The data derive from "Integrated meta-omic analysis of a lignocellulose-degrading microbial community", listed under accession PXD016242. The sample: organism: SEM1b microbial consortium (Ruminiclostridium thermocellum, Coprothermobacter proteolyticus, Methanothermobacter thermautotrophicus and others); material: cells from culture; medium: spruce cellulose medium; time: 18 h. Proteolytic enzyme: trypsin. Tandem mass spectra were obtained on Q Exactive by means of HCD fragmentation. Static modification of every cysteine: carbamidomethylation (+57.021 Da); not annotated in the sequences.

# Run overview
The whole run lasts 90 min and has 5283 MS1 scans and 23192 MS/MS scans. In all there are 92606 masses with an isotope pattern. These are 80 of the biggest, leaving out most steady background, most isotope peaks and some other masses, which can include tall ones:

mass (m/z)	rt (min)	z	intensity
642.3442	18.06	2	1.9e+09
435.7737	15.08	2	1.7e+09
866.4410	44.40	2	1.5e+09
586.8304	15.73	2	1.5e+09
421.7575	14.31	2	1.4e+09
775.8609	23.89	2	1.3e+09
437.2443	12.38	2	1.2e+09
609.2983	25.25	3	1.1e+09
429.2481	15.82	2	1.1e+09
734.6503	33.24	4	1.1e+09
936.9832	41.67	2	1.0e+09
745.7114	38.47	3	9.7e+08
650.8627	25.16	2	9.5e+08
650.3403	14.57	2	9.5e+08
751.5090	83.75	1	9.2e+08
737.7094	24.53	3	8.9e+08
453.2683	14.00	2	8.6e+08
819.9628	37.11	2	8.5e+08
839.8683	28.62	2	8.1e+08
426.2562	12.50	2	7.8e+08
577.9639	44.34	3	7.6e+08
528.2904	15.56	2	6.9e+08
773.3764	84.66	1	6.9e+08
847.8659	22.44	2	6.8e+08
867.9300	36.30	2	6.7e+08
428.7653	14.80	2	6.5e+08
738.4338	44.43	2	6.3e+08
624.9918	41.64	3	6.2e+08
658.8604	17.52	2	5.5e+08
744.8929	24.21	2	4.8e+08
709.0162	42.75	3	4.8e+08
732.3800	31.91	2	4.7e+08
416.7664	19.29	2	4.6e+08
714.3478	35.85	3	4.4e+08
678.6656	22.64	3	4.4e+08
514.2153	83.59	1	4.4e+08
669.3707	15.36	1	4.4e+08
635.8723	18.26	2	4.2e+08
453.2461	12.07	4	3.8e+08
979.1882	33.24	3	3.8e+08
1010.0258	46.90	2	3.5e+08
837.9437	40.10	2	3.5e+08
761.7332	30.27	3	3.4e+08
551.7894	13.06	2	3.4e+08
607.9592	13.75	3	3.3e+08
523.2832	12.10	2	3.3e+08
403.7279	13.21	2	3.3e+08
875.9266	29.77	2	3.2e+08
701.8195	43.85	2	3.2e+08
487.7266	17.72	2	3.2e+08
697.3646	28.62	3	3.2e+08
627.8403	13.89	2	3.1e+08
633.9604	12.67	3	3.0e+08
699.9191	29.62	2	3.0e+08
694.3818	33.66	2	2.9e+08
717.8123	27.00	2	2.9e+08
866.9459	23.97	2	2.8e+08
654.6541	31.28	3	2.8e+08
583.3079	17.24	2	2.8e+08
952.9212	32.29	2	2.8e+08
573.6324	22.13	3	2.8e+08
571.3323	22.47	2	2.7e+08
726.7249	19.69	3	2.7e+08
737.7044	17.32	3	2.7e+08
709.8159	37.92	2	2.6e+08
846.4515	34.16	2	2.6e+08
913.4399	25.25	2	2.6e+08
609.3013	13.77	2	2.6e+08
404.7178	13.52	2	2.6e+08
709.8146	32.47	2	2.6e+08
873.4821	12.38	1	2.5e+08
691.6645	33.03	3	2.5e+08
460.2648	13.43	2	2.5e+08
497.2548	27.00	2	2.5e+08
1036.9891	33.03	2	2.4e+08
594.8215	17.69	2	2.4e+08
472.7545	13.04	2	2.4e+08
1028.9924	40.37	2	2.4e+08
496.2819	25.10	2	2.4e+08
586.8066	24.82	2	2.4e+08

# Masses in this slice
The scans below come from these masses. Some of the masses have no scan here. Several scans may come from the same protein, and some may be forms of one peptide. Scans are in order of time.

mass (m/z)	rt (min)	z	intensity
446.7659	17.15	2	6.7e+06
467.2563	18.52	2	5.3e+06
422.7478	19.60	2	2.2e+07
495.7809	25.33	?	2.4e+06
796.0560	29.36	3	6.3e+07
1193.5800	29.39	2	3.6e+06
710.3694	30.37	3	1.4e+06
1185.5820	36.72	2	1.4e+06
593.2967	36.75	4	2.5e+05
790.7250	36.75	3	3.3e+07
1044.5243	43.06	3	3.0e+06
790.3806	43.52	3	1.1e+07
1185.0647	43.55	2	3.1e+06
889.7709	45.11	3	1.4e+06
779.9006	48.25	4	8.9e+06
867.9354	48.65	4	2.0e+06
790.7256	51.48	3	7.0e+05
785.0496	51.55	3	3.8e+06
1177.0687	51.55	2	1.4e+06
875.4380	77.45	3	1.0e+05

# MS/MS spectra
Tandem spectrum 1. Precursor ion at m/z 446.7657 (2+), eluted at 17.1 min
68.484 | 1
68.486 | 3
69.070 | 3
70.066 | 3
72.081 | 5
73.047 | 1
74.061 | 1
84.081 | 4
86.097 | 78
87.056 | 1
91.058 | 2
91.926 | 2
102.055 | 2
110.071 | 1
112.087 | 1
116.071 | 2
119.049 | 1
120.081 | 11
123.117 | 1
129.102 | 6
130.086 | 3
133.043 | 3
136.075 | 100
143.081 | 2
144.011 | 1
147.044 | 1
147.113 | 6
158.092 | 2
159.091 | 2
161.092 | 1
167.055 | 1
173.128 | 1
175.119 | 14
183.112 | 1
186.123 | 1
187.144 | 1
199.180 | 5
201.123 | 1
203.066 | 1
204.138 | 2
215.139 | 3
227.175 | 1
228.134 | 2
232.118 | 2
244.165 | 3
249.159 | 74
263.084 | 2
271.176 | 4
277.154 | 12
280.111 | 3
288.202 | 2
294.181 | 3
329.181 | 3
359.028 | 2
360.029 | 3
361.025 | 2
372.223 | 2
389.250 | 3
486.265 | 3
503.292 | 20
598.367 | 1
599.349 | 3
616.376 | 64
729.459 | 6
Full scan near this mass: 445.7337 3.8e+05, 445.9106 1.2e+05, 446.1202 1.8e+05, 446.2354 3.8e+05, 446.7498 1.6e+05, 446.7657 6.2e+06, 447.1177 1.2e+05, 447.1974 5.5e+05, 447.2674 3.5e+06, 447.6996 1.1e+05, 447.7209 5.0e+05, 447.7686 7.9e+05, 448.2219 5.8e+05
Labelled peaks:
Imm-T	74.061
Imm-L/I	86.097
Imm-N	87.056
Imm-R-NH3	112.087
Imm-Y	136.075
y1-NH3	158.092
y1	175.119
internal TL-CO	187.144
internal II-CO	199.180
internal TL	215.139
internal II	227.175
internal IN	228.134
a2	249.159
y2-NH3	271.176
b2	277.154
y2	288.202
internal INT	329.181
y3	389.250
b4-H2O	486.265
y4	503.292
y5-H2O	598.367
y5-NH3	599.349
y5	616.376
y6	729.459
Call: YIINTLR 0.98
From: GTPase Der (engA, L7VQ97, Thermoclostridium stercorarium)

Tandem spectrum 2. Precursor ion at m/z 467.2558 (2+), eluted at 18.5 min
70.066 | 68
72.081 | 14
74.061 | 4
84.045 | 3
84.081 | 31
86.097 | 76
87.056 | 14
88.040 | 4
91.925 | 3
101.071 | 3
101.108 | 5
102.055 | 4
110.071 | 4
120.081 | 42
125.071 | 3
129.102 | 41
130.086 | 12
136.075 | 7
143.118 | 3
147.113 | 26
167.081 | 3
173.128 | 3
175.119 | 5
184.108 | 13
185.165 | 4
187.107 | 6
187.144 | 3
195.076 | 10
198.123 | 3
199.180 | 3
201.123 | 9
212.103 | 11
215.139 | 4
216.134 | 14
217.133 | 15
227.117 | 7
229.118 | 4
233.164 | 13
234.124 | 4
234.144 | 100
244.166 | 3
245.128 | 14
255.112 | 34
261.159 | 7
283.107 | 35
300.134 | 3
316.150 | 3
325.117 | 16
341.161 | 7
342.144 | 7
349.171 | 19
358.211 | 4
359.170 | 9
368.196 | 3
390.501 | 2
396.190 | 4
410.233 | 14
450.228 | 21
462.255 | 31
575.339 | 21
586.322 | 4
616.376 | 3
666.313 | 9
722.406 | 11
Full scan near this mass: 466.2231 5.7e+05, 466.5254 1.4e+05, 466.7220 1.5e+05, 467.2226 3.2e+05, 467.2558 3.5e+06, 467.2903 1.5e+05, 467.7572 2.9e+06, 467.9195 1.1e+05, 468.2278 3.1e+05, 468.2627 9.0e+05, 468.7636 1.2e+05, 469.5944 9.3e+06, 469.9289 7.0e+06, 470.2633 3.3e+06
Labelled peaks:
Imm-P	70.066
Imm-K-NH3	84.081
Imm-L/I	86.097
a1	87.056
Imm-D	88.040
Imm-K	101.108
Imm-F	120.081
y1-H2O	129.102
y1-NH3	130.086
y1	147.113
a2	184.108
b2-NH3	195.076
internal LD-CO	201.123
b2	212.103
y2-H2O	216.134
internal PF-CO	217.133
internal LD	229.118
internal FI-CO	233.164
y2	234.144
internal PF	245.128
internal FI	261.159
internal LDS	316.150
b3-H2O	341.161
b3-NH3	342.144
y3	349.171
internal PFI	358.211
b3	359.170
y7 2+	410.233
y4	462.255
y5	575.339
internal PFILD	586.322
y6	722.406
Call: NPFILDSK 0.99
From: Pyruvate:ferredoxin oxidoreductase (nifJ1, L7VLU8, Thermoclostridium stercorarium)

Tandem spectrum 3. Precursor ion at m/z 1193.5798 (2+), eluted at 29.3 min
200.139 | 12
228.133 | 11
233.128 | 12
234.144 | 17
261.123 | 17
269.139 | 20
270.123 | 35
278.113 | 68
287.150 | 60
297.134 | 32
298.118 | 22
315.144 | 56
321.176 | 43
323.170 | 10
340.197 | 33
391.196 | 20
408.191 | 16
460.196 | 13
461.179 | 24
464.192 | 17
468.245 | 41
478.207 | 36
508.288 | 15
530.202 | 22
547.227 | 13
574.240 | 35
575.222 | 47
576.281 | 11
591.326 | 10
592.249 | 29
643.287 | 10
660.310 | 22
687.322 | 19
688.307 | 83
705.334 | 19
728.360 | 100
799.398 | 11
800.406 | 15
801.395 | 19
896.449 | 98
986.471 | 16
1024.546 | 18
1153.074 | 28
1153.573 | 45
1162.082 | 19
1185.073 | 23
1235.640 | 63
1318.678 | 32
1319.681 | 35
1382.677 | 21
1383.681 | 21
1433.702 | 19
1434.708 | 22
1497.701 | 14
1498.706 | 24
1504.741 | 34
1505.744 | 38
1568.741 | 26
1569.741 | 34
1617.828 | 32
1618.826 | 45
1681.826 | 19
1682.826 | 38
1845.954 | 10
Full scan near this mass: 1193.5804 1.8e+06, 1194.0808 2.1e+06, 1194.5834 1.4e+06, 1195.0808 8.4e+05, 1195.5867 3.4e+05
Labelled peaks:
internal NI-CO	200.139
internal NI	228.133
internal PY-CO	233.128
y2	234.144
internal PY	261.123
internal YN	278.113
a2	287.150
b2-H2O	297.134
b2-NH3	298.118
b2	315.144
y3	321.176
internal PNK	340.197
internal YNI	391.196
internal PYF	408.191
b3-H2O	460.196
b3-NH3	461.179
internal WYN	464.192
y4	468.245
b3	478.207
internal PNKPA	508.288
b4-H2O	574.240
b4-NH3	575.222
internal PAPYF	576.281
b4	592.249
b5-H2O	687.322
b5-NH3	688.307
b5	705.334
y6	728.360
y7	799.398
b6-H2O	800.406
b6-NH3	801.395
y8	896.449
b8-H2O	986.471
y9	1024.546
prec-NH3 2+	1185.073
y11	1235.640
y12-CH4SO	1318.678
y12-CH4SO isotope	1319.681
y12	1382.677
y12 isotope	1383.681
y13-CH4SO	1433.702
y13-CH4SO isotope	1434.708
y13	1497.701
y13 isotope	1498.706
y14-CH4SO	1504.741
y14-CH4SO isotope	1505.744
y14	1568.741
b13-H2O	1569.741
y15-CH4SO	1617.828
y15-CH4SO isotope	1618.826
y15	1681.826
y15 isotope	1682.826
Call: QWYNILADM[Oxidation]PNKPAPYFSSK 0.99
From: Tryptophan synthase beta chain (trpB, A3DER4, Acetivibrio thermocellus)

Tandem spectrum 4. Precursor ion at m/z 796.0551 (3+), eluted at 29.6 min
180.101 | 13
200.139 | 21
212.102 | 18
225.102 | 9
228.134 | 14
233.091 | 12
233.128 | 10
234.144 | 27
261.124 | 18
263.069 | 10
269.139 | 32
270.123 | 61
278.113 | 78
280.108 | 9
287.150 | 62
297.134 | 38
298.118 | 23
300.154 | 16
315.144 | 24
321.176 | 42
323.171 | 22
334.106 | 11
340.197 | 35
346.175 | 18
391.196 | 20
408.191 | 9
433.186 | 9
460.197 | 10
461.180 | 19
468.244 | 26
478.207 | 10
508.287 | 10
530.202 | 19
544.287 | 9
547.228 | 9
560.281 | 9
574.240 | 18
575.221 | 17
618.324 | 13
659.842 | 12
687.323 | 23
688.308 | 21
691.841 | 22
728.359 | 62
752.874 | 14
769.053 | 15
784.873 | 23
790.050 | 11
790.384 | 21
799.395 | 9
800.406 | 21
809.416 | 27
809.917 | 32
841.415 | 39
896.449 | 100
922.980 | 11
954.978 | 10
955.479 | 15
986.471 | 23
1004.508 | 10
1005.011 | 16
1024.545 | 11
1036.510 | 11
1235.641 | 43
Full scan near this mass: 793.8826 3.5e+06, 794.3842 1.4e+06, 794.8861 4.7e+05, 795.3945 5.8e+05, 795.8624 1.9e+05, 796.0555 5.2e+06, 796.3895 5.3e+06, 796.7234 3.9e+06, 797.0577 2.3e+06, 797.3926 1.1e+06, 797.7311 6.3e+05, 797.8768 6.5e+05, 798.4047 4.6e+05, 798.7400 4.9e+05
Same neutral mass as scan 3, in a different charge state and at about the same time. Shared peaks include that scan's y2, y3, y4, y6, y7, y8, y9 and y11.
Labelled peaks:
internal NI-CO	200.139
internal PN	212.102
internal NI	228.134
internal PY-CO	233.128
y2	234.144
internal PY	261.124
internal DM[Oxidation]	263.069
internal YN	278.113
a2	287.150
b2-H2O	297.134
b2-NH3	298.118
internal LAD	300.154
b2	315.144
y3	321.176
internal ADM[Oxidation]	334.106
internal PNK	340.197
y7-H2O 2+	391.196
internal PYF	408.191
b3-H2O	460.197
b3-NH3	461.180
y4	468.244
b3	478.207
internal PNKPA	508.287
b4-H2O	574.240
b4-NH3	575.221
y11 2+	618.324
y12-CH4SO 2+	659.842
b5-H2O	687.323
b5-NH3	688.308
y12 2+	691.841
y6	728.359
y14-CH4SO 2+	752.874
y14 2+	784.873
prec-H2O 3+	790.050
prec-NH3 3+	790.384
y7	799.395
b6-H2O	800.406
y15-CH4SO 2+	809.416
y15-CH4SO 2+ isotope	809.917
y15 2+	841.415
y8	896.449
y17-CH4SO 2+	922.980
y17 2+	954.978
y17 2+ isotope	955.479
b8-H2O	986.471
y18-CH4SO 2+	1004.508
y18-CH4SO 2+ isotope	1005.011
y9	1024.545
y18 2+	1036.510
y11	1235.641
Call: QWYNILADM[Oxidation]PNKPAPYFSSK 0.99
From: Tryptophan synthase beta chain (trpB, A3DER4, Acetivibrio thermocellus)

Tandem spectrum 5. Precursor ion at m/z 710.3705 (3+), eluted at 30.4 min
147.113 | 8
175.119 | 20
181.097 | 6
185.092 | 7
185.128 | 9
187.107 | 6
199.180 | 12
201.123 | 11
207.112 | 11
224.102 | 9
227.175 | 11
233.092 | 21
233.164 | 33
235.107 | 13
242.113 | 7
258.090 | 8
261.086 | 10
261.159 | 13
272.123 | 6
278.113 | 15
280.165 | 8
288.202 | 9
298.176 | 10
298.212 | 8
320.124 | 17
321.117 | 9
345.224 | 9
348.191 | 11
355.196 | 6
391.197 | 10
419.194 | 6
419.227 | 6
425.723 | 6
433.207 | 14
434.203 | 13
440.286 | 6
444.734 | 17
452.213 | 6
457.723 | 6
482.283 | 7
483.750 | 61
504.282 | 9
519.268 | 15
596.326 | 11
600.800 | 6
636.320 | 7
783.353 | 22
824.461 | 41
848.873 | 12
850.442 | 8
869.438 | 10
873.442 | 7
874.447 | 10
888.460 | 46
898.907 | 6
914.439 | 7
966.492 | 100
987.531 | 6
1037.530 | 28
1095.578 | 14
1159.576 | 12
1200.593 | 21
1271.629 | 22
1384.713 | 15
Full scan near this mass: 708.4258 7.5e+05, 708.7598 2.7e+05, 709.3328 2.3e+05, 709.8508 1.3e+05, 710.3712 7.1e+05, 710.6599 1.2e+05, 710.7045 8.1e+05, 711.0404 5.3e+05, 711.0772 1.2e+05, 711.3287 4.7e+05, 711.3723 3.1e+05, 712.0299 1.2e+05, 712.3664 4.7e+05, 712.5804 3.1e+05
Labelled peaks:
y1	175.119
internal GPS-H2O	224.102
internal GPS	242.113
b2-NH3	261.086
b2	278.113
internal PSL-H2O	280.165
y2	288.202
internal PSL	298.176
internal IIA	298.212
y3	345.224
internal IAY	348.191
internal GPSL	355.196
internal IAYA	419.227
y4	482.283
y8 2+	483.750
y9 2+	519.268
y5	596.326
y10 2+	600.800
y11 2+	636.320
y7	869.438
y8	966.492
y9	1037.530
y10	1200.593
y11	1271.629
y12	1384.713
Call: YNGPSLIIAYAPCINHGIR 0.99
From: Pyruvate:ferredoxin oxidoreductase (nifJ1, L7VLU8, Thermoclostridium stercorarium)

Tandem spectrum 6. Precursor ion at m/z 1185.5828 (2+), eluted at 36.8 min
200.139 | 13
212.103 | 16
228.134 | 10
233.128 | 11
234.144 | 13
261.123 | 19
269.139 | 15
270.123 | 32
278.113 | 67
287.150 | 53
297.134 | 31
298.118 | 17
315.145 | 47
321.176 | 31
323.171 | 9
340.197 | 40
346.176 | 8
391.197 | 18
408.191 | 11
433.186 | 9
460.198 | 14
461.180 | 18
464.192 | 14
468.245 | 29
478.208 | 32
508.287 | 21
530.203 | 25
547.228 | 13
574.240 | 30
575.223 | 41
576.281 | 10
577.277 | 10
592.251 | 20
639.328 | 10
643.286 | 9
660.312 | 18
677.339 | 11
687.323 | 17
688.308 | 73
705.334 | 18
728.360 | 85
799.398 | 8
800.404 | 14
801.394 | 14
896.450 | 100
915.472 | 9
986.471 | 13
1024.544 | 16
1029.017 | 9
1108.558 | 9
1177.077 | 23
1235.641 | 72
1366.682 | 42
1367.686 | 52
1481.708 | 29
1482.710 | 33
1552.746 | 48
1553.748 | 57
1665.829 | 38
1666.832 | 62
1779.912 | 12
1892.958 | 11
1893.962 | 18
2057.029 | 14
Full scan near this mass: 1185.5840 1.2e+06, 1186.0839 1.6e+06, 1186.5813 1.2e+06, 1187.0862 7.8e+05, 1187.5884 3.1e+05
Relative to scan 4, this peptide measures about 15.99 Da lighter. Recurring here: scan 4's y2, y3, y4, y6, y7, y8, y9 and y11.
Labelled peaks:
internal NI-CO	200.139
internal PN	212.103
internal NI	228.134
internal PY-CO	233.128
y2	234.144
internal PY	261.123
internal YN	278.113
a2	287.150
b2-H2O	297.134
b2-NH3	298.118
b2	315.145
y3	321.176
internal PNK	340.197
internal YNI	391.197
internal PYF	408.191
b3-H2O	460.198
b3-NH3	461.180
internal WYN	464.192
y4	468.245
b3	478.208
internal PNKPA	508.287
b4-H2O	574.240
b4-NH3	575.223
internal PAPYF	576.281
internal WYNI	577.277
b4	592.251
a5	677.339
b5-H2O	687.323
b5-NH3	688.308
b5	705.334
y6	728.360
y7	799.398
b6-H2O	800.404
b6-NH3	801.394
y8	896.450
b8-H2O	986.471
y9	1024.544
prec-NH3 2+	1177.077
y11	1235.641
y12	1366.682
y12 isotope	1367.686
y13	1481.708
y13 isotope	1482.710
y14	1552.746
b13-H2O	1553.748
y15	1665.829
y15 isotope	1666.832
y17	1892.958
y17 isotope	1893.962
Call: QWYNILADMPNKPAPYFSSK 0.99
From: Tryptophan synthase beta chain (trpB, A3DER4, Acetivibrio thermocellus)

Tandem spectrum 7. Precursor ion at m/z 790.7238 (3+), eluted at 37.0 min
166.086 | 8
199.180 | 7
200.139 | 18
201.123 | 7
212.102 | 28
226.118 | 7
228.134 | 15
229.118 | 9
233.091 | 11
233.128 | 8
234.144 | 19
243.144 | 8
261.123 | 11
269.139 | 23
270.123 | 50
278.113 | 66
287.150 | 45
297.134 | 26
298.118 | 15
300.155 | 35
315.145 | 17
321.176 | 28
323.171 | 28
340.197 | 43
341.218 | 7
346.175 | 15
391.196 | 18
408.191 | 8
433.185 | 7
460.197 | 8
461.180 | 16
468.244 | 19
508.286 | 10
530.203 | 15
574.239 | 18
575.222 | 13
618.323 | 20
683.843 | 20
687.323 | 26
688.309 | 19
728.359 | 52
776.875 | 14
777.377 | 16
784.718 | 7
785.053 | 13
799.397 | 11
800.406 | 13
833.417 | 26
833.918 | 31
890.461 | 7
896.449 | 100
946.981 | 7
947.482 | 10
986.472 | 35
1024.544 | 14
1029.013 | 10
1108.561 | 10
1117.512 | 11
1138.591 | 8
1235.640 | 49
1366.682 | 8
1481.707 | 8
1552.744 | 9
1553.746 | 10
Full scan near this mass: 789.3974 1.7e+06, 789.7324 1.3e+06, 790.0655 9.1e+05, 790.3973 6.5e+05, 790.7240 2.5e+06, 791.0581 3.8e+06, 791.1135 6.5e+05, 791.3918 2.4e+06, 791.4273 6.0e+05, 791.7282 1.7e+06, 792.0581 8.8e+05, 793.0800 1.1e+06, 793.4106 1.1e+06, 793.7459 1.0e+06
The same neutral mass as scan 6, at another charge and at about the same time. Recurring here: scan 6's y6, y7, y8, y9, y11, y12, y13 and y14.
Labelled peaks:
internal NI-CO	200.139
internal PN	212.102
internal NI	228.134
internal PY-CO	233.128
y2	234.144
internal NK	243.144
internal PY	261.123
internal YN	278.113
a2	287.150
b2-H2O	297.134
b2-NH3	298.118
internal LAD	300.155
b2	315.145
y3	321.176
internal PNK	340.197
internal NIL	341.218
y7-H2O 2+	391.196
internal PYF	408.191
b3-H2O	460.197
b3-NH3	461.180
y4	468.244
internal PNKPA	508.286
b4-H2O	574.239
b4-NH3	575.222
y11 2+	618.323
y12 2+	683.843
b5-H2O	687.323
b5-NH3	688.309
y6	728.359
y14 2+	776.875
b13-H2O 2+	777.377
prec-H2O 3+	784.718
prec-NH3 3+	785.053
y7	799.397
b6-H2O	800.406
y15 2+	833.417
y15 2+ isotope	833.918
y8	896.449
y17 2+	946.981
y17 2+ isotope	947.482
b8-H2O	986.472
y9	1024.544
b9-H2O	1117.512
y10	1138.591
y11	1235.640
y12	1366.682
y13	1481.707
y14	1552.744
b13-H2O	1553.746
Call: QWYNILADMPNKPAPYFSSK 0.99
From: Tryptophan synthase beta chain (trpB, A3DER4, Acetivibrio thermocellus)

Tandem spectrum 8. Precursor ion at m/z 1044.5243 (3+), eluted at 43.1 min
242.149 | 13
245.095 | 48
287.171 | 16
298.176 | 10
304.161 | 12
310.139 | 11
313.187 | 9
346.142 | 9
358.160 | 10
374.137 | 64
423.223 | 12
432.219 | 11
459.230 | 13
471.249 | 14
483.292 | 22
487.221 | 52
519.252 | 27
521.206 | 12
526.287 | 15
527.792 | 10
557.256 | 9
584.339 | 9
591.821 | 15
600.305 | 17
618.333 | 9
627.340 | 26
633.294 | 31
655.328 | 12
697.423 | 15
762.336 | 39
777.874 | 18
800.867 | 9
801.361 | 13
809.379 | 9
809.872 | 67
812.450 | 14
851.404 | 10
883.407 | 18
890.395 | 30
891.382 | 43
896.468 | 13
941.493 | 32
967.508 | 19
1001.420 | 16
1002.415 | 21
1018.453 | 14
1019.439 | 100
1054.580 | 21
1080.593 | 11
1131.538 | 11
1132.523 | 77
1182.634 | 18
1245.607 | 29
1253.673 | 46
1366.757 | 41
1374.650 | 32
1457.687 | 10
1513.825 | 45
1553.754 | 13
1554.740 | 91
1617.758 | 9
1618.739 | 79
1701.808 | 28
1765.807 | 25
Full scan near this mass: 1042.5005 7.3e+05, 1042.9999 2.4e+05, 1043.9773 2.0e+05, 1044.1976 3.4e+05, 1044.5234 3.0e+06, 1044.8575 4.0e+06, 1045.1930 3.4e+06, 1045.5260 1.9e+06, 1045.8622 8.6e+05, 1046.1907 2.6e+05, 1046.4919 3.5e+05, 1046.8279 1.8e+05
Labelled peaks:
b5 2+	242.149
internal PM[Oxidation]	245.095
b3	287.171
internal PVT	298.176
y2	304.161
internal LQA	313.187
internal LDE	358.160
internal PM[Oxidation]E	374.137
y3	432.219
b9 2+	471.249
b5	483.292
internal PM[Oxidation]EL	487.221
y4	519.252
internal FPM[Oxidation]E	521.206
internal PVTLD	526.287
b10 2+	527.792
b6	584.339
b11 2+	591.821
internal PM[Oxidation]ELI	600.305
b12-H2O 2+	618.333
b12 2+	627.340
y5	633.294
internal PVTLDE	655.328
b7	697.423
y6	762.336
y13-CH4SO 2+	777.874
y13-H2O 2+	800.867
y13-NH3 2+	801.361
y13 2+	809.872
b8	812.450
y14-CH4SO 2+	851.404
y14 2+	883.407
y7	891.382
b9	941.493
y8-H2O	1001.420
y8-NH3	1002.415
y8	1019.439
b10	1054.580
y9	1132.523
b11	1182.634
y10	1245.607
b12	1253.673
b13	1366.757
y11	1374.650
y12-CH4SO	1457.687
b14	1513.825
y13-CH4SO	1554.740
y13	1618.739
y14-CH4SO	1701.808
y14	1765.807
Call: TGKPVTLDELQAIFPM[Oxidation]ELIQQ[Deamidated]ENSQER 0.80 or TGKPVTLDELQAIFPM[Oxidation]ELIQ[Deamidated]QENSQER 0.20
From: Tryptophan synthase beta chain (trpB, A3DER4, Acetivibrio thermocellus)

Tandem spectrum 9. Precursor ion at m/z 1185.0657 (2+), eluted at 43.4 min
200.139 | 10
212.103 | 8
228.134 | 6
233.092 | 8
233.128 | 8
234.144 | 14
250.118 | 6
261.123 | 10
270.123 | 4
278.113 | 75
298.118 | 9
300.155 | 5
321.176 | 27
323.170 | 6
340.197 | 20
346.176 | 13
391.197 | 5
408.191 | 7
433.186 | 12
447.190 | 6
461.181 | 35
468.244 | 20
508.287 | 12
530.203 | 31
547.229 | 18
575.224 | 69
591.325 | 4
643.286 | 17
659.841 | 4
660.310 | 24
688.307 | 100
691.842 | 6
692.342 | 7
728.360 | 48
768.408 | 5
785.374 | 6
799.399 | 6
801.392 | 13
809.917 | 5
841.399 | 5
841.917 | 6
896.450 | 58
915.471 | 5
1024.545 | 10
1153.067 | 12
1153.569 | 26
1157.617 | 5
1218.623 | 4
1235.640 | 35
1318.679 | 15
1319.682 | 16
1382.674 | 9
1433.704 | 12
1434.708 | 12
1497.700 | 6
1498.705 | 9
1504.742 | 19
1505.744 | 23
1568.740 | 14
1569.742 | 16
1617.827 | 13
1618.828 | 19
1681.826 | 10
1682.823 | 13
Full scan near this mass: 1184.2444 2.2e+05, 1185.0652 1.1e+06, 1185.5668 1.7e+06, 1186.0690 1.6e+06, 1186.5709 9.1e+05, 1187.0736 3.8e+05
Against scan 4, the neutral mass is about 17.03 Da lighter. Recurring here: scan 4's y3, y4, y6, y7, y8, y9, y11 and y12 2+. Shifted by that mass: that scan's b2 to 298.118, b3 to 461.181.
Labelled peaks:
internal NI-CO	200.139
internal PN	212.103
internal NI	228.134
internal PY-CO	233.128
y2	234.144
internal YN-CO	250.118
internal PY	261.123
a2	270.123
internal YN	278.113
b2	298.118
internal LAD	300.155
y3	321.176
internal PNK	340.197
internal YNI	391.197
internal PYF	408.191
a3	433.186
internal LADM[Oxidation]	447.190
b3	461.181
y4	468.244
internal PNKPA	508.287
a4	547.229
b4	575.224
y12-CH4SO 2+	659.841
a5	660.310
b5	688.307
y12 2+	691.842
y12 2+ isotope	692.342
y6	728.360
y7	799.399
b6	801.392
y8	896.450
y9	1024.545
prec-CH4SO 2+	1153.067
prec-CH4SO 2+ isotope	1153.569
y11-NH3	1218.623
y11	1235.640
y12-CH4SO	1318.679
y12-CH4SO isotope	1319.682
y12	1382.674
y13-CH4SO	1433.704
y13-CH4SO isotope	1434.708
y13	1497.700
y13 isotope	1498.705
y14-CH4SO	1504.742
y14-CH4SO isotope	1505.744
y14	1568.740
y14 isotope	1569.742
y15-CH4SO	1617.827
y15-CH4SO isotope	1618.828
y15	1681.826
y15 isotope	1682.823
Call: [Gln->pyro-Glu]-QWYNILADM[Oxidation]PNKPAPYFSSK 0.99
From: Tryptophan synthase beta chain (trpB, A3DER4, Acetivibrio thermocellus)

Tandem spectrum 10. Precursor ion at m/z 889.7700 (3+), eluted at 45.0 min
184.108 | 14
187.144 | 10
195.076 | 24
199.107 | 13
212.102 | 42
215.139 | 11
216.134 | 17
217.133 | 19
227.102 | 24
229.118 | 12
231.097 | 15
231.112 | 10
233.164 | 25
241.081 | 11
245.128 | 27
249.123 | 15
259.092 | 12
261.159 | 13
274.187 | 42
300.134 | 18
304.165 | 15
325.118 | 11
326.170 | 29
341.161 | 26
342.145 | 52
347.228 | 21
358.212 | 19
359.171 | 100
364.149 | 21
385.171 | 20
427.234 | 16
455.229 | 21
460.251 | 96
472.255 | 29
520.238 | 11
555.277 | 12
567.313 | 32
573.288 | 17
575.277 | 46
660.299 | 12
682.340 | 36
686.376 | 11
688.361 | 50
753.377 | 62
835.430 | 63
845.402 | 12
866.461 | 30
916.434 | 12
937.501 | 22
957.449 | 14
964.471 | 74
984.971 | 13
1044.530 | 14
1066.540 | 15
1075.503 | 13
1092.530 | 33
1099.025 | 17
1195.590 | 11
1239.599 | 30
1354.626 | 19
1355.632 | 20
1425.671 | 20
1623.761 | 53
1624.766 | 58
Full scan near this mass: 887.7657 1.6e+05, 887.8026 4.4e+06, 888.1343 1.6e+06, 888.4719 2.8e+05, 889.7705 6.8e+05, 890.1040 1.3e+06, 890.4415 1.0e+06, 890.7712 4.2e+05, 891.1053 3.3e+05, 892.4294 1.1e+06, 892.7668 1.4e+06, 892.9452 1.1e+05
Labelled peaks:
a2	184.108
b2-NH3	195.076
internal PT	199.107
b2	212.102
internal SK	216.134
internal PF-CO	217.133
internal EP	227.102
internal LD	229.118
internal FI-CO	233.164
internal PF	245.128
internal FI	261.159
y2	274.187
b3-H2O	341.161
b3-NH3	342.145
internal PFI	358.212
b3	359.171
internal PTAD	385.171
b4-NH3	455.229
y4	460.251
b4	472.255
y5	575.277
internal PTADFQ	660.299
y6	688.361
y7	835.430
y8	964.471
b9	1044.530
y9-NH3	1075.503
y9	1092.530
y10	1239.599
y11	1354.626
y11 isotope	1355.632
y12	1425.671
y14	1623.761
y14 isotope	1624.766
Call: NPFILDSKEPTADFQEFLDGEVR 0.99
From: Pyruvate:ferredoxin oxidoreductase (nifJ1, L7VLU8, Thermoclostridium stercorarium)

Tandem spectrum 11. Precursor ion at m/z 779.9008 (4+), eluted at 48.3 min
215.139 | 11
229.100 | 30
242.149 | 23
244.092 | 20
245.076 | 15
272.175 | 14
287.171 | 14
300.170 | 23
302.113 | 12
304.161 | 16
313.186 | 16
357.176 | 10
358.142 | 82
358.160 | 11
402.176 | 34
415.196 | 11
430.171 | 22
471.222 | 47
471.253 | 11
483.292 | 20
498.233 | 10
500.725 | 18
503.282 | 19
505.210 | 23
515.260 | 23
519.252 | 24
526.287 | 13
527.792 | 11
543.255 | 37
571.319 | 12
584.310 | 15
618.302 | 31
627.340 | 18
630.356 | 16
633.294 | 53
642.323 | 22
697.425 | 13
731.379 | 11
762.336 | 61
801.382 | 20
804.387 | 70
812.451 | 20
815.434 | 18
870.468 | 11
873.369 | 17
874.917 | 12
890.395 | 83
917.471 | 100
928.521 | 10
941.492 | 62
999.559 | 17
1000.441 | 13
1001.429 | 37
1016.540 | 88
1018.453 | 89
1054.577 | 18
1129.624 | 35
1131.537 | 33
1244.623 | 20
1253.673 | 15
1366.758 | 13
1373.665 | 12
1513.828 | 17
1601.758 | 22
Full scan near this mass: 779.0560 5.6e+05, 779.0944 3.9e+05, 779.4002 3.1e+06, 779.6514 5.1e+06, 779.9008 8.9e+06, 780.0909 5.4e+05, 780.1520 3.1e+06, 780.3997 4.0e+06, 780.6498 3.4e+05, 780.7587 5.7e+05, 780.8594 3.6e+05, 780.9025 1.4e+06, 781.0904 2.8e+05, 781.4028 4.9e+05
Labelled peaks:
internal TL	215.139
internal PM	229.100
b5 2+	242.149
internal EN	244.092
internal DE	245.076
b3	287.171
y2	304.161
internal LQA	313.186
internal PME	358.142
internal LDE	358.160
y3-NH3	415.196
b9 2+	471.253
b5	483.292
y8-H2O 2+	500.725
internal FPME	505.210
y4	519.252
internal PVTLD	526.287
b10 2+	527.792
internal PMELI	584.310
b12 2+	627.340
y5	633.294
b7	697.425
y6	762.336
y13 2+	801.382
b8	812.451
y7-NH3	873.369
y14 2+	874.917
y7	890.395
b9	941.492
y8-H2O	1000.441
y8-NH3	1001.429
y8	1018.453
b10	1054.577
y9	1131.537
y10	1244.623
b12	1253.673
b13	1366.758
y11	1373.665
b14	1513.828
y13	1601.758
Call: TGKPVTLDELQAIFPMELIQQENSQER via the M+2 peak 0.99
From: Tryptophan synthase beta chain (trpB, A3DER4, Acetivibrio thermocellus)

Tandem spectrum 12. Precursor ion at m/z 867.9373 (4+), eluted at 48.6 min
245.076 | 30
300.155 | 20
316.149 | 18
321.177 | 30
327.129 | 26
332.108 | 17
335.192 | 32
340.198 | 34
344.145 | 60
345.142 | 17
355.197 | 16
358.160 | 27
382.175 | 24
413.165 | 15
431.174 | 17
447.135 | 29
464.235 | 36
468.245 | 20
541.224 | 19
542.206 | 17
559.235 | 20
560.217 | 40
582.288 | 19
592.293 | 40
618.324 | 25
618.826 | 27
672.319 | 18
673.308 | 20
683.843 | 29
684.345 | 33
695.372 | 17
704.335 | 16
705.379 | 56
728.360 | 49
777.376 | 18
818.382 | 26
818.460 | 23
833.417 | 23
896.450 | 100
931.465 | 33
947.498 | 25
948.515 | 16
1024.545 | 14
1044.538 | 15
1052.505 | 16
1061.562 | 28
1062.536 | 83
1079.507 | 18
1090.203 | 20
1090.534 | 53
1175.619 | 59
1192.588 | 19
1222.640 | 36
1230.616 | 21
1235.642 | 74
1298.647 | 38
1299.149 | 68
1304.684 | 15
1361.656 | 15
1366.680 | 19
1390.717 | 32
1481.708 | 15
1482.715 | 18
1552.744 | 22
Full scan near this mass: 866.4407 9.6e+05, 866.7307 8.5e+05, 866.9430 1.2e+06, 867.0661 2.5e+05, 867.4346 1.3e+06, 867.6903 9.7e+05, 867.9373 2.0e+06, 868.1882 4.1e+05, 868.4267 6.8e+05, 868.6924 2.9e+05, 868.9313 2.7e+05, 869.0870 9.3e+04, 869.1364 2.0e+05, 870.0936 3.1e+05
Labelled peaks:
internal LAD	300.155
internal SDI	316.149
y3	321.177
internal DES	332.108
internal PNK	340.198
internal LDE	358.160
internal DESD	447.135
y4	468.245
y11 2+	618.324
y11 2+ isotope	618.826
y12 2+	683.843
y12 2+ isotope	684.345
y6	728.360
internal PKQWYN[Deamidated]	818.382
y15 2+	833.417
y8	896.450
y9	1024.545
y27 3+	1052.505
y28 3+	1090.203
y28 3+ isotope	1090.534
y11	1235.642
y22 2+	1298.647
y22 2+ isotope	1299.149
y12	1366.680
y13	1481.708
y13 isotope	1482.715
y14	1552.744
Call: VVLDESDIPKQWYN[Deamidated]ILADMPNKPAPYFSSK via the M+2 peak 0.70 or VVLDESDIPKQ[Deamidated]WYNILADMPNKPAPYFSSK via the M+2 peak 0.15
From: Tryptophan synthase beta chain (trpB, A3DER4, Acetivibrio thermocellus)

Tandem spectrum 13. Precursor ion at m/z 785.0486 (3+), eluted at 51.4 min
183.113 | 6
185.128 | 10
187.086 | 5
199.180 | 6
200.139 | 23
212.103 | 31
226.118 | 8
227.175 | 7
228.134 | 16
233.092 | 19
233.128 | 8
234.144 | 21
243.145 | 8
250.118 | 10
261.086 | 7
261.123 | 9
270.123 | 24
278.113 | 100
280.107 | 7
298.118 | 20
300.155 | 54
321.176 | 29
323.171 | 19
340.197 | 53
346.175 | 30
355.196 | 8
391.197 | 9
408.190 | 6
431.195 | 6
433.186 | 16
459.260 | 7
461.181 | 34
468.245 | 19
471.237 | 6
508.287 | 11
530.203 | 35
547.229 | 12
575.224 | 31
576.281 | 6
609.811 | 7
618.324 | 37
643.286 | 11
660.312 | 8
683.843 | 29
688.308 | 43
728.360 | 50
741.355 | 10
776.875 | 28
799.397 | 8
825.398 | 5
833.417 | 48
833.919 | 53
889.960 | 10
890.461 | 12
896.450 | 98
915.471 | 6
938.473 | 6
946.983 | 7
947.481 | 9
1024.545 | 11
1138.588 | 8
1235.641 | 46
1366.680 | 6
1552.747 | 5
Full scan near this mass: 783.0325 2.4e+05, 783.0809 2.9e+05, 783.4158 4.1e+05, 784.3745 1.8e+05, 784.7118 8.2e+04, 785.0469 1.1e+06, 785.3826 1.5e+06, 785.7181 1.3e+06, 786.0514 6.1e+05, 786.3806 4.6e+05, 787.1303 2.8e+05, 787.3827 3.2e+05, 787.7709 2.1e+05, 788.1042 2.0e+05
Compared with scan 9, the neutral mass is about 15.99 Da lighter. Shared peaks include scan 9's y2, y3, y4, y6, y7, y8, y9 and y11. Shifted by that mass, divided by the ion's charge: that scan's y12 to 1366.680, y12 2+ to 683.843, y14 to 1552.747.
Labelled peaks:
internal LA	185.128
internal IL-CO	199.180
internal NI-CO	200.139
internal PN	212.103
internal IL	227.175
internal NI	228.134
internal PY-CO	233.128
y2	234.144
internal NK	243.145
internal YN-CO	250.118
internal PY	261.123
a2	270.123
internal YN	278.113
b2-H2O	280.107
b2	298.118
internal LAD	300.155
y3	321.176
internal PNK	340.197
y7-H2O 2+	391.197
internal PYF	408.190
internal LADM	431.195
a3	433.186
b3	461.181
y4	468.245
internal MPNK	471.237
internal PNKPA	508.287
a4	547.229
b4	575.224
internal PAPYF	576.281
y11-NH3 2+	609.811
y11 2+	618.324
a5	660.312
y12 2+	683.843
b5	688.308
y6	728.360
y13 2+	741.355
y14 2+	776.875
y7	799.397
y15 2+	833.417
y15 2+ isotope	833.919
y16 2+	889.960
y16 2+ isotope	890.461
y8	896.450
y17-NH3 2+	938.473
y17 2+	946.983
y17 2+ isotope	947.481
y9	1024.545
y10	1138.588
y11	1235.641
y12	1366.680
y14	1552.747
Call: [Gln->pyro-Glu]-QWYNILADMPNKPAPYFSSK 0.99
From: Tryptophan synthase beta chain (trpB, A3DER4, Acetivibrio thermocellus)

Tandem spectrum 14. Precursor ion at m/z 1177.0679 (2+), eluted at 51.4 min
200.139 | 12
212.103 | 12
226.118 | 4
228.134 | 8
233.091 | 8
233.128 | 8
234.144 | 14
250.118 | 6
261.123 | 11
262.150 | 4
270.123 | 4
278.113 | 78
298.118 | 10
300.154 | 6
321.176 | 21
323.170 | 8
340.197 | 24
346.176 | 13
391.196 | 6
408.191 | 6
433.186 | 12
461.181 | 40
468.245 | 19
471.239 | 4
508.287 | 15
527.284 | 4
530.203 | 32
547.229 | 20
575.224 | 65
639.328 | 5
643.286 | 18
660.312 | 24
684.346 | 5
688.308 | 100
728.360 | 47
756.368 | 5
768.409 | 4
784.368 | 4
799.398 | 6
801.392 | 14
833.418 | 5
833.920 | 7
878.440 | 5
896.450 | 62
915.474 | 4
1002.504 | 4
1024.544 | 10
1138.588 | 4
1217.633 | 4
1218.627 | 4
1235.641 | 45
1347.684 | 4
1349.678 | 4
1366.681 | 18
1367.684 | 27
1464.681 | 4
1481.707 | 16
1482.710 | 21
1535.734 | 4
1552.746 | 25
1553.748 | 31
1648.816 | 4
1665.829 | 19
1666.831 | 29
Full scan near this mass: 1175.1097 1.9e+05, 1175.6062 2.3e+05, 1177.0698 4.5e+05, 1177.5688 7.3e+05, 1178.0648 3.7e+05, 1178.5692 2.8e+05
Same neutral mass as scan 13, in a different charge state and at about the same time. Recurring here: that scan's y7, y8, y9, y10, y11, y12, y14 and y15 2+.
Labelled peaks:
internal NI-CO	200.139
internal PN	212.103
internal NI	228.134
internal PY-CO	233.128
y2	234.144
internal YN-CO	250.118
internal PY	261.123
a2	270.123
internal YN	278.113
b2	298.118
internal LAD	300.154
y3	321.176
internal PNK	340.197
internal YNI	391.196
internal PYF	408.191
a3	433.186
b3	461.181
y4	468.245
internal MPNK	471.239
internal PNKPA	508.287
a4	547.229
b4	575.224
a5	660.312
b5	688.308
y6	728.360
b6-NH3	784.368
y7	799.398
b6	801.392
y15 2+	833.418
y15 2+ isotope	833.920
y8-H2O	878.440
y8	896.450
y9	1024.544
y10	1138.588
y11-H2O	1217.633
y11-H2O isotope	1218.627
y11	1235.641
y12	1366.681
y12 isotope	1367.684
y13-NH3	1464.681
y13	1481.707
y13 isotope	1482.710
y14	1552.746
y14 isotope	1553.748
y15-NH3	1648.816
y15	1665.829
y15 isotope	1666.831
Call: [Gln->pyro-Glu]-QWYNILADMPNKPAPYFSSK 0.99
From: Tryptophan synthase beta chain (trpB, A3DER4, Acetivibrio thermocellus)

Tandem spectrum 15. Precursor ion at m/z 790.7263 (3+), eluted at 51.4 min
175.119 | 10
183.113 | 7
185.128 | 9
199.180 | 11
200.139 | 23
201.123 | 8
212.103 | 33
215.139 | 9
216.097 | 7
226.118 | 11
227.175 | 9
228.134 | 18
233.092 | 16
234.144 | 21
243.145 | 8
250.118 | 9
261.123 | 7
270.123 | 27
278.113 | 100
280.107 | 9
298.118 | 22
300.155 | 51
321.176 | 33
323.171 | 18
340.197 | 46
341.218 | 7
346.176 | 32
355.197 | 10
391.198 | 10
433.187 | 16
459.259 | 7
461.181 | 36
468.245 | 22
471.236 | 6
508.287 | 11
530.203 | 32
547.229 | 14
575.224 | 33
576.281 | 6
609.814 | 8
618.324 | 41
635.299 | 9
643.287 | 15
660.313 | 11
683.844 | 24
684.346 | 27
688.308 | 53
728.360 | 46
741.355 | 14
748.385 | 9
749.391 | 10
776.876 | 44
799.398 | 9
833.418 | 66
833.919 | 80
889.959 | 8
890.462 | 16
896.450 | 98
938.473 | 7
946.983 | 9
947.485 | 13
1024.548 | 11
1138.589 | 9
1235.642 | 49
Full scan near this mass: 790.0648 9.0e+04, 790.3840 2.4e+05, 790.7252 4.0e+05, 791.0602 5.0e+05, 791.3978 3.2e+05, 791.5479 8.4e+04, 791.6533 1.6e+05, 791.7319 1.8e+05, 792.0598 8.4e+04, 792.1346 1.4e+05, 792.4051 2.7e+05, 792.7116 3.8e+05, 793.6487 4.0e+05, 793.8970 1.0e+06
The same neutral mass as scan 6, in a different charge state, but 15 min later. Shared peaks include that scan's y2, y3, y4, y6, y7, y8, y9 and y11.
Labelled peaks:
internal LA	185.128
internal IL-CO	199.180
internal NI-CO	200.139
internal PN	212.103
internal IL	227.175
internal NI	228.134
y2	234.144
internal NK	243.145
internal YN-CO	250.118
internal PY	261.123
internal YN	278.113
b2-NH3	298.118
internal LAD	300.155
y3	321.176
internal PNK	340.197
internal NIL	341.218
y7-H2O 2+	391.198
b3-NH3	461.181
y4	468.245
internal MPNK	471.236
internal PNKPA	508.287
b4-NH3	575.224
internal PAPYF	576.281
y11-NH3 2+	609.814
y11 2+	618.324
y12 2+	683.844
y12 2+ isotope	684.346
b5-NH3	688.308
y6	728.360
y13 2+	741.355
y14 2+	776.876
y7	799.398
y15 2+	833.418
y15 2+ isotope	833.919
y16 2+	889.959
y16 2+ isotope	890.462
y8	896.450
y17-NH3 2+	938.473
y17 2+	946.983
y17 2+ isotope	947.485
y9	1024.548
y10	1138.589
y11	1235.642
Call: QWYNILADMPNKPAPYFSSK 0.99
From: Tryptophan synthase beta chain (trpB, A3DER4, Acetivibrio thermocellus)

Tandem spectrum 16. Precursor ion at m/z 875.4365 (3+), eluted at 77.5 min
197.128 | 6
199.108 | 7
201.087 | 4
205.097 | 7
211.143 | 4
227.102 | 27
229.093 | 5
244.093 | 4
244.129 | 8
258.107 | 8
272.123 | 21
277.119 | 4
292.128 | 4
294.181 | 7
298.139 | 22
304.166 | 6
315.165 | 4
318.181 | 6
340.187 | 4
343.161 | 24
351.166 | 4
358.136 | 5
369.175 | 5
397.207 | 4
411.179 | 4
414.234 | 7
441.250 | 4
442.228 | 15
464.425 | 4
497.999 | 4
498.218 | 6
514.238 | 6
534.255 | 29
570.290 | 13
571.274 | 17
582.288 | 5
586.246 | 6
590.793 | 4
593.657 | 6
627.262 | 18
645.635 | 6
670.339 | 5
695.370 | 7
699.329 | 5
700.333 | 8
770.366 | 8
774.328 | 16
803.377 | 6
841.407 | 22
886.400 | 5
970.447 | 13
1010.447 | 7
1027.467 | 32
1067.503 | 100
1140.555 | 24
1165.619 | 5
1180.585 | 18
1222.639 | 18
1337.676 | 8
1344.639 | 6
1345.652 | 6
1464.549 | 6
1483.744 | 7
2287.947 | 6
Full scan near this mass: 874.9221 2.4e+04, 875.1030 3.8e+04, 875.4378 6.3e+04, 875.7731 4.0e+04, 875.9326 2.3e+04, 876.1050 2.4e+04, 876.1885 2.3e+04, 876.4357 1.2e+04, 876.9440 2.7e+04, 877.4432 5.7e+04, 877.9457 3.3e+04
Labelled peaks:
internal PE-CO	199.108
internal EA	201.087
internal FG	205.097
internal LP	211.143
internal PE	227.102
internal NN	229.093
internal NE	244.093
a3	244.129
b3	272.123
internal EF	277.119
y2	294.181
internal PEA	298.139
internal FGV	304.166
a4	315.165
internal IFG	318.181
internal LPE	340.187
b4	343.161
internal NNE	358.136
internal PEAA	369.175
a5	414.234
y3	441.250
b5	442.228
internal PEAAE	498.218
y9 2+	534.255
y4	570.290
b6	571.274
y10-NH3 2+	582.288
y10 2+	590.793
internal PEAAEE	627.262
b7	670.339
y5	699.329
y5 isotope	700.333
y6	770.366
y7	841.407
y8	970.447
b10-NH3	1010.447
b10	1027.467
y9	1067.503
b11	1140.555
y10	1180.585
b13	1344.639
b13 isotope	1345.652
y13	1483.744
Call: N[Deamidated]GVAVEVNNEIFGVLPEAAEEFFK via the M+1 peak 0.90
From: (2Fe-2S) ferredoxin domain-containing protein (Cthe_0431, A3DCJ0, Acetivibrio thermocellus)

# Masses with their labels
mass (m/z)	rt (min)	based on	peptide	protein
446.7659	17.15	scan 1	YIINTLR	engA
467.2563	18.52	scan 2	NPFILDSK	nifJ1
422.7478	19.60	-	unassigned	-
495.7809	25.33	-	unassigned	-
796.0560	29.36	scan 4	QWYNILADM[Oxidation]PNKPAPYFSSK	trpB
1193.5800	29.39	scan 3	QWYNILADM[Oxidation]PNKPAPYFSSK	trpB
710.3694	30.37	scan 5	YNGPSLIIAYAPCINHGIR	nifJ1
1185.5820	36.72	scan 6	QWYNILADMPNKPAPYFSSK	trpB
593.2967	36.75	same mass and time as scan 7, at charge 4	QWYNILADMPNKPAPYFSSK	trpB
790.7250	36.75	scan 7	QWYNILADMPNKPAPYFSSK	trpB
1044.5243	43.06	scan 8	TGKPVTLDELQAIFPM[Oxidation]ELIQQ[Deamidated]ENSQER (site uncertain)	trpB
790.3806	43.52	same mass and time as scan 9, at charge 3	[Gln->pyro-Glu]-QWYNILADM[Oxidation]PNKPAPYFSSK	trpB
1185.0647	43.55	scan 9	[Gln->pyro-Glu]-QWYNILADM[Oxidation]PNKPAPYFSSK	trpB
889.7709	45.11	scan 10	NPFILDSKEPTADFQEFLDGEVR	nifJ1
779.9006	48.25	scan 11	TGKPVTLDELQAIFPMELIQQENSQER via the M+2 peak	trpB
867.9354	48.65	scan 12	VVLDESDIPKQWYN[Deamidated]ILADMPNKPAPYFSSK via the M+2 peak (uncertain)	trpB
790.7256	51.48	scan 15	QWYNILADMPNKPAPYFSSK	trpB
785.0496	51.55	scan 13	[Gln->pyro-Glu]-QWYNILADMPNKPAPYFSSK	trpB
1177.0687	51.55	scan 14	[Gln->pyro-Glu]-QWYNILADMPNKPAPYFSSK	trpB
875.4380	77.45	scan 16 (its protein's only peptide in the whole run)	N[Deamidated]GVAVEVNNEIFGVLPEAAEEFFK via the M+1 peak	(2Fe-2S) ferredoxin domain-containing protein (A3DCJ0) (rests on one peptide)

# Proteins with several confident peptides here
- Scans 2, 5 and 10: 3 peptides of Pyruvate:ferredoxin oxidoreductase (nifJ1, L7VLU8, Thermoclostridium stercorarium). These scans cover residues 1067-1085 and 1119-1141 of its 1177 residues.
- Scans 3, 4, 6, 7, 8, 9, 11, 12, 13, 14 and 15: 3 peptides of Tryptophan synthase beta chain (trpB, A3DER4, Acetivibrio thermocellus). These scans cover residues 9-65 of its 454 residues.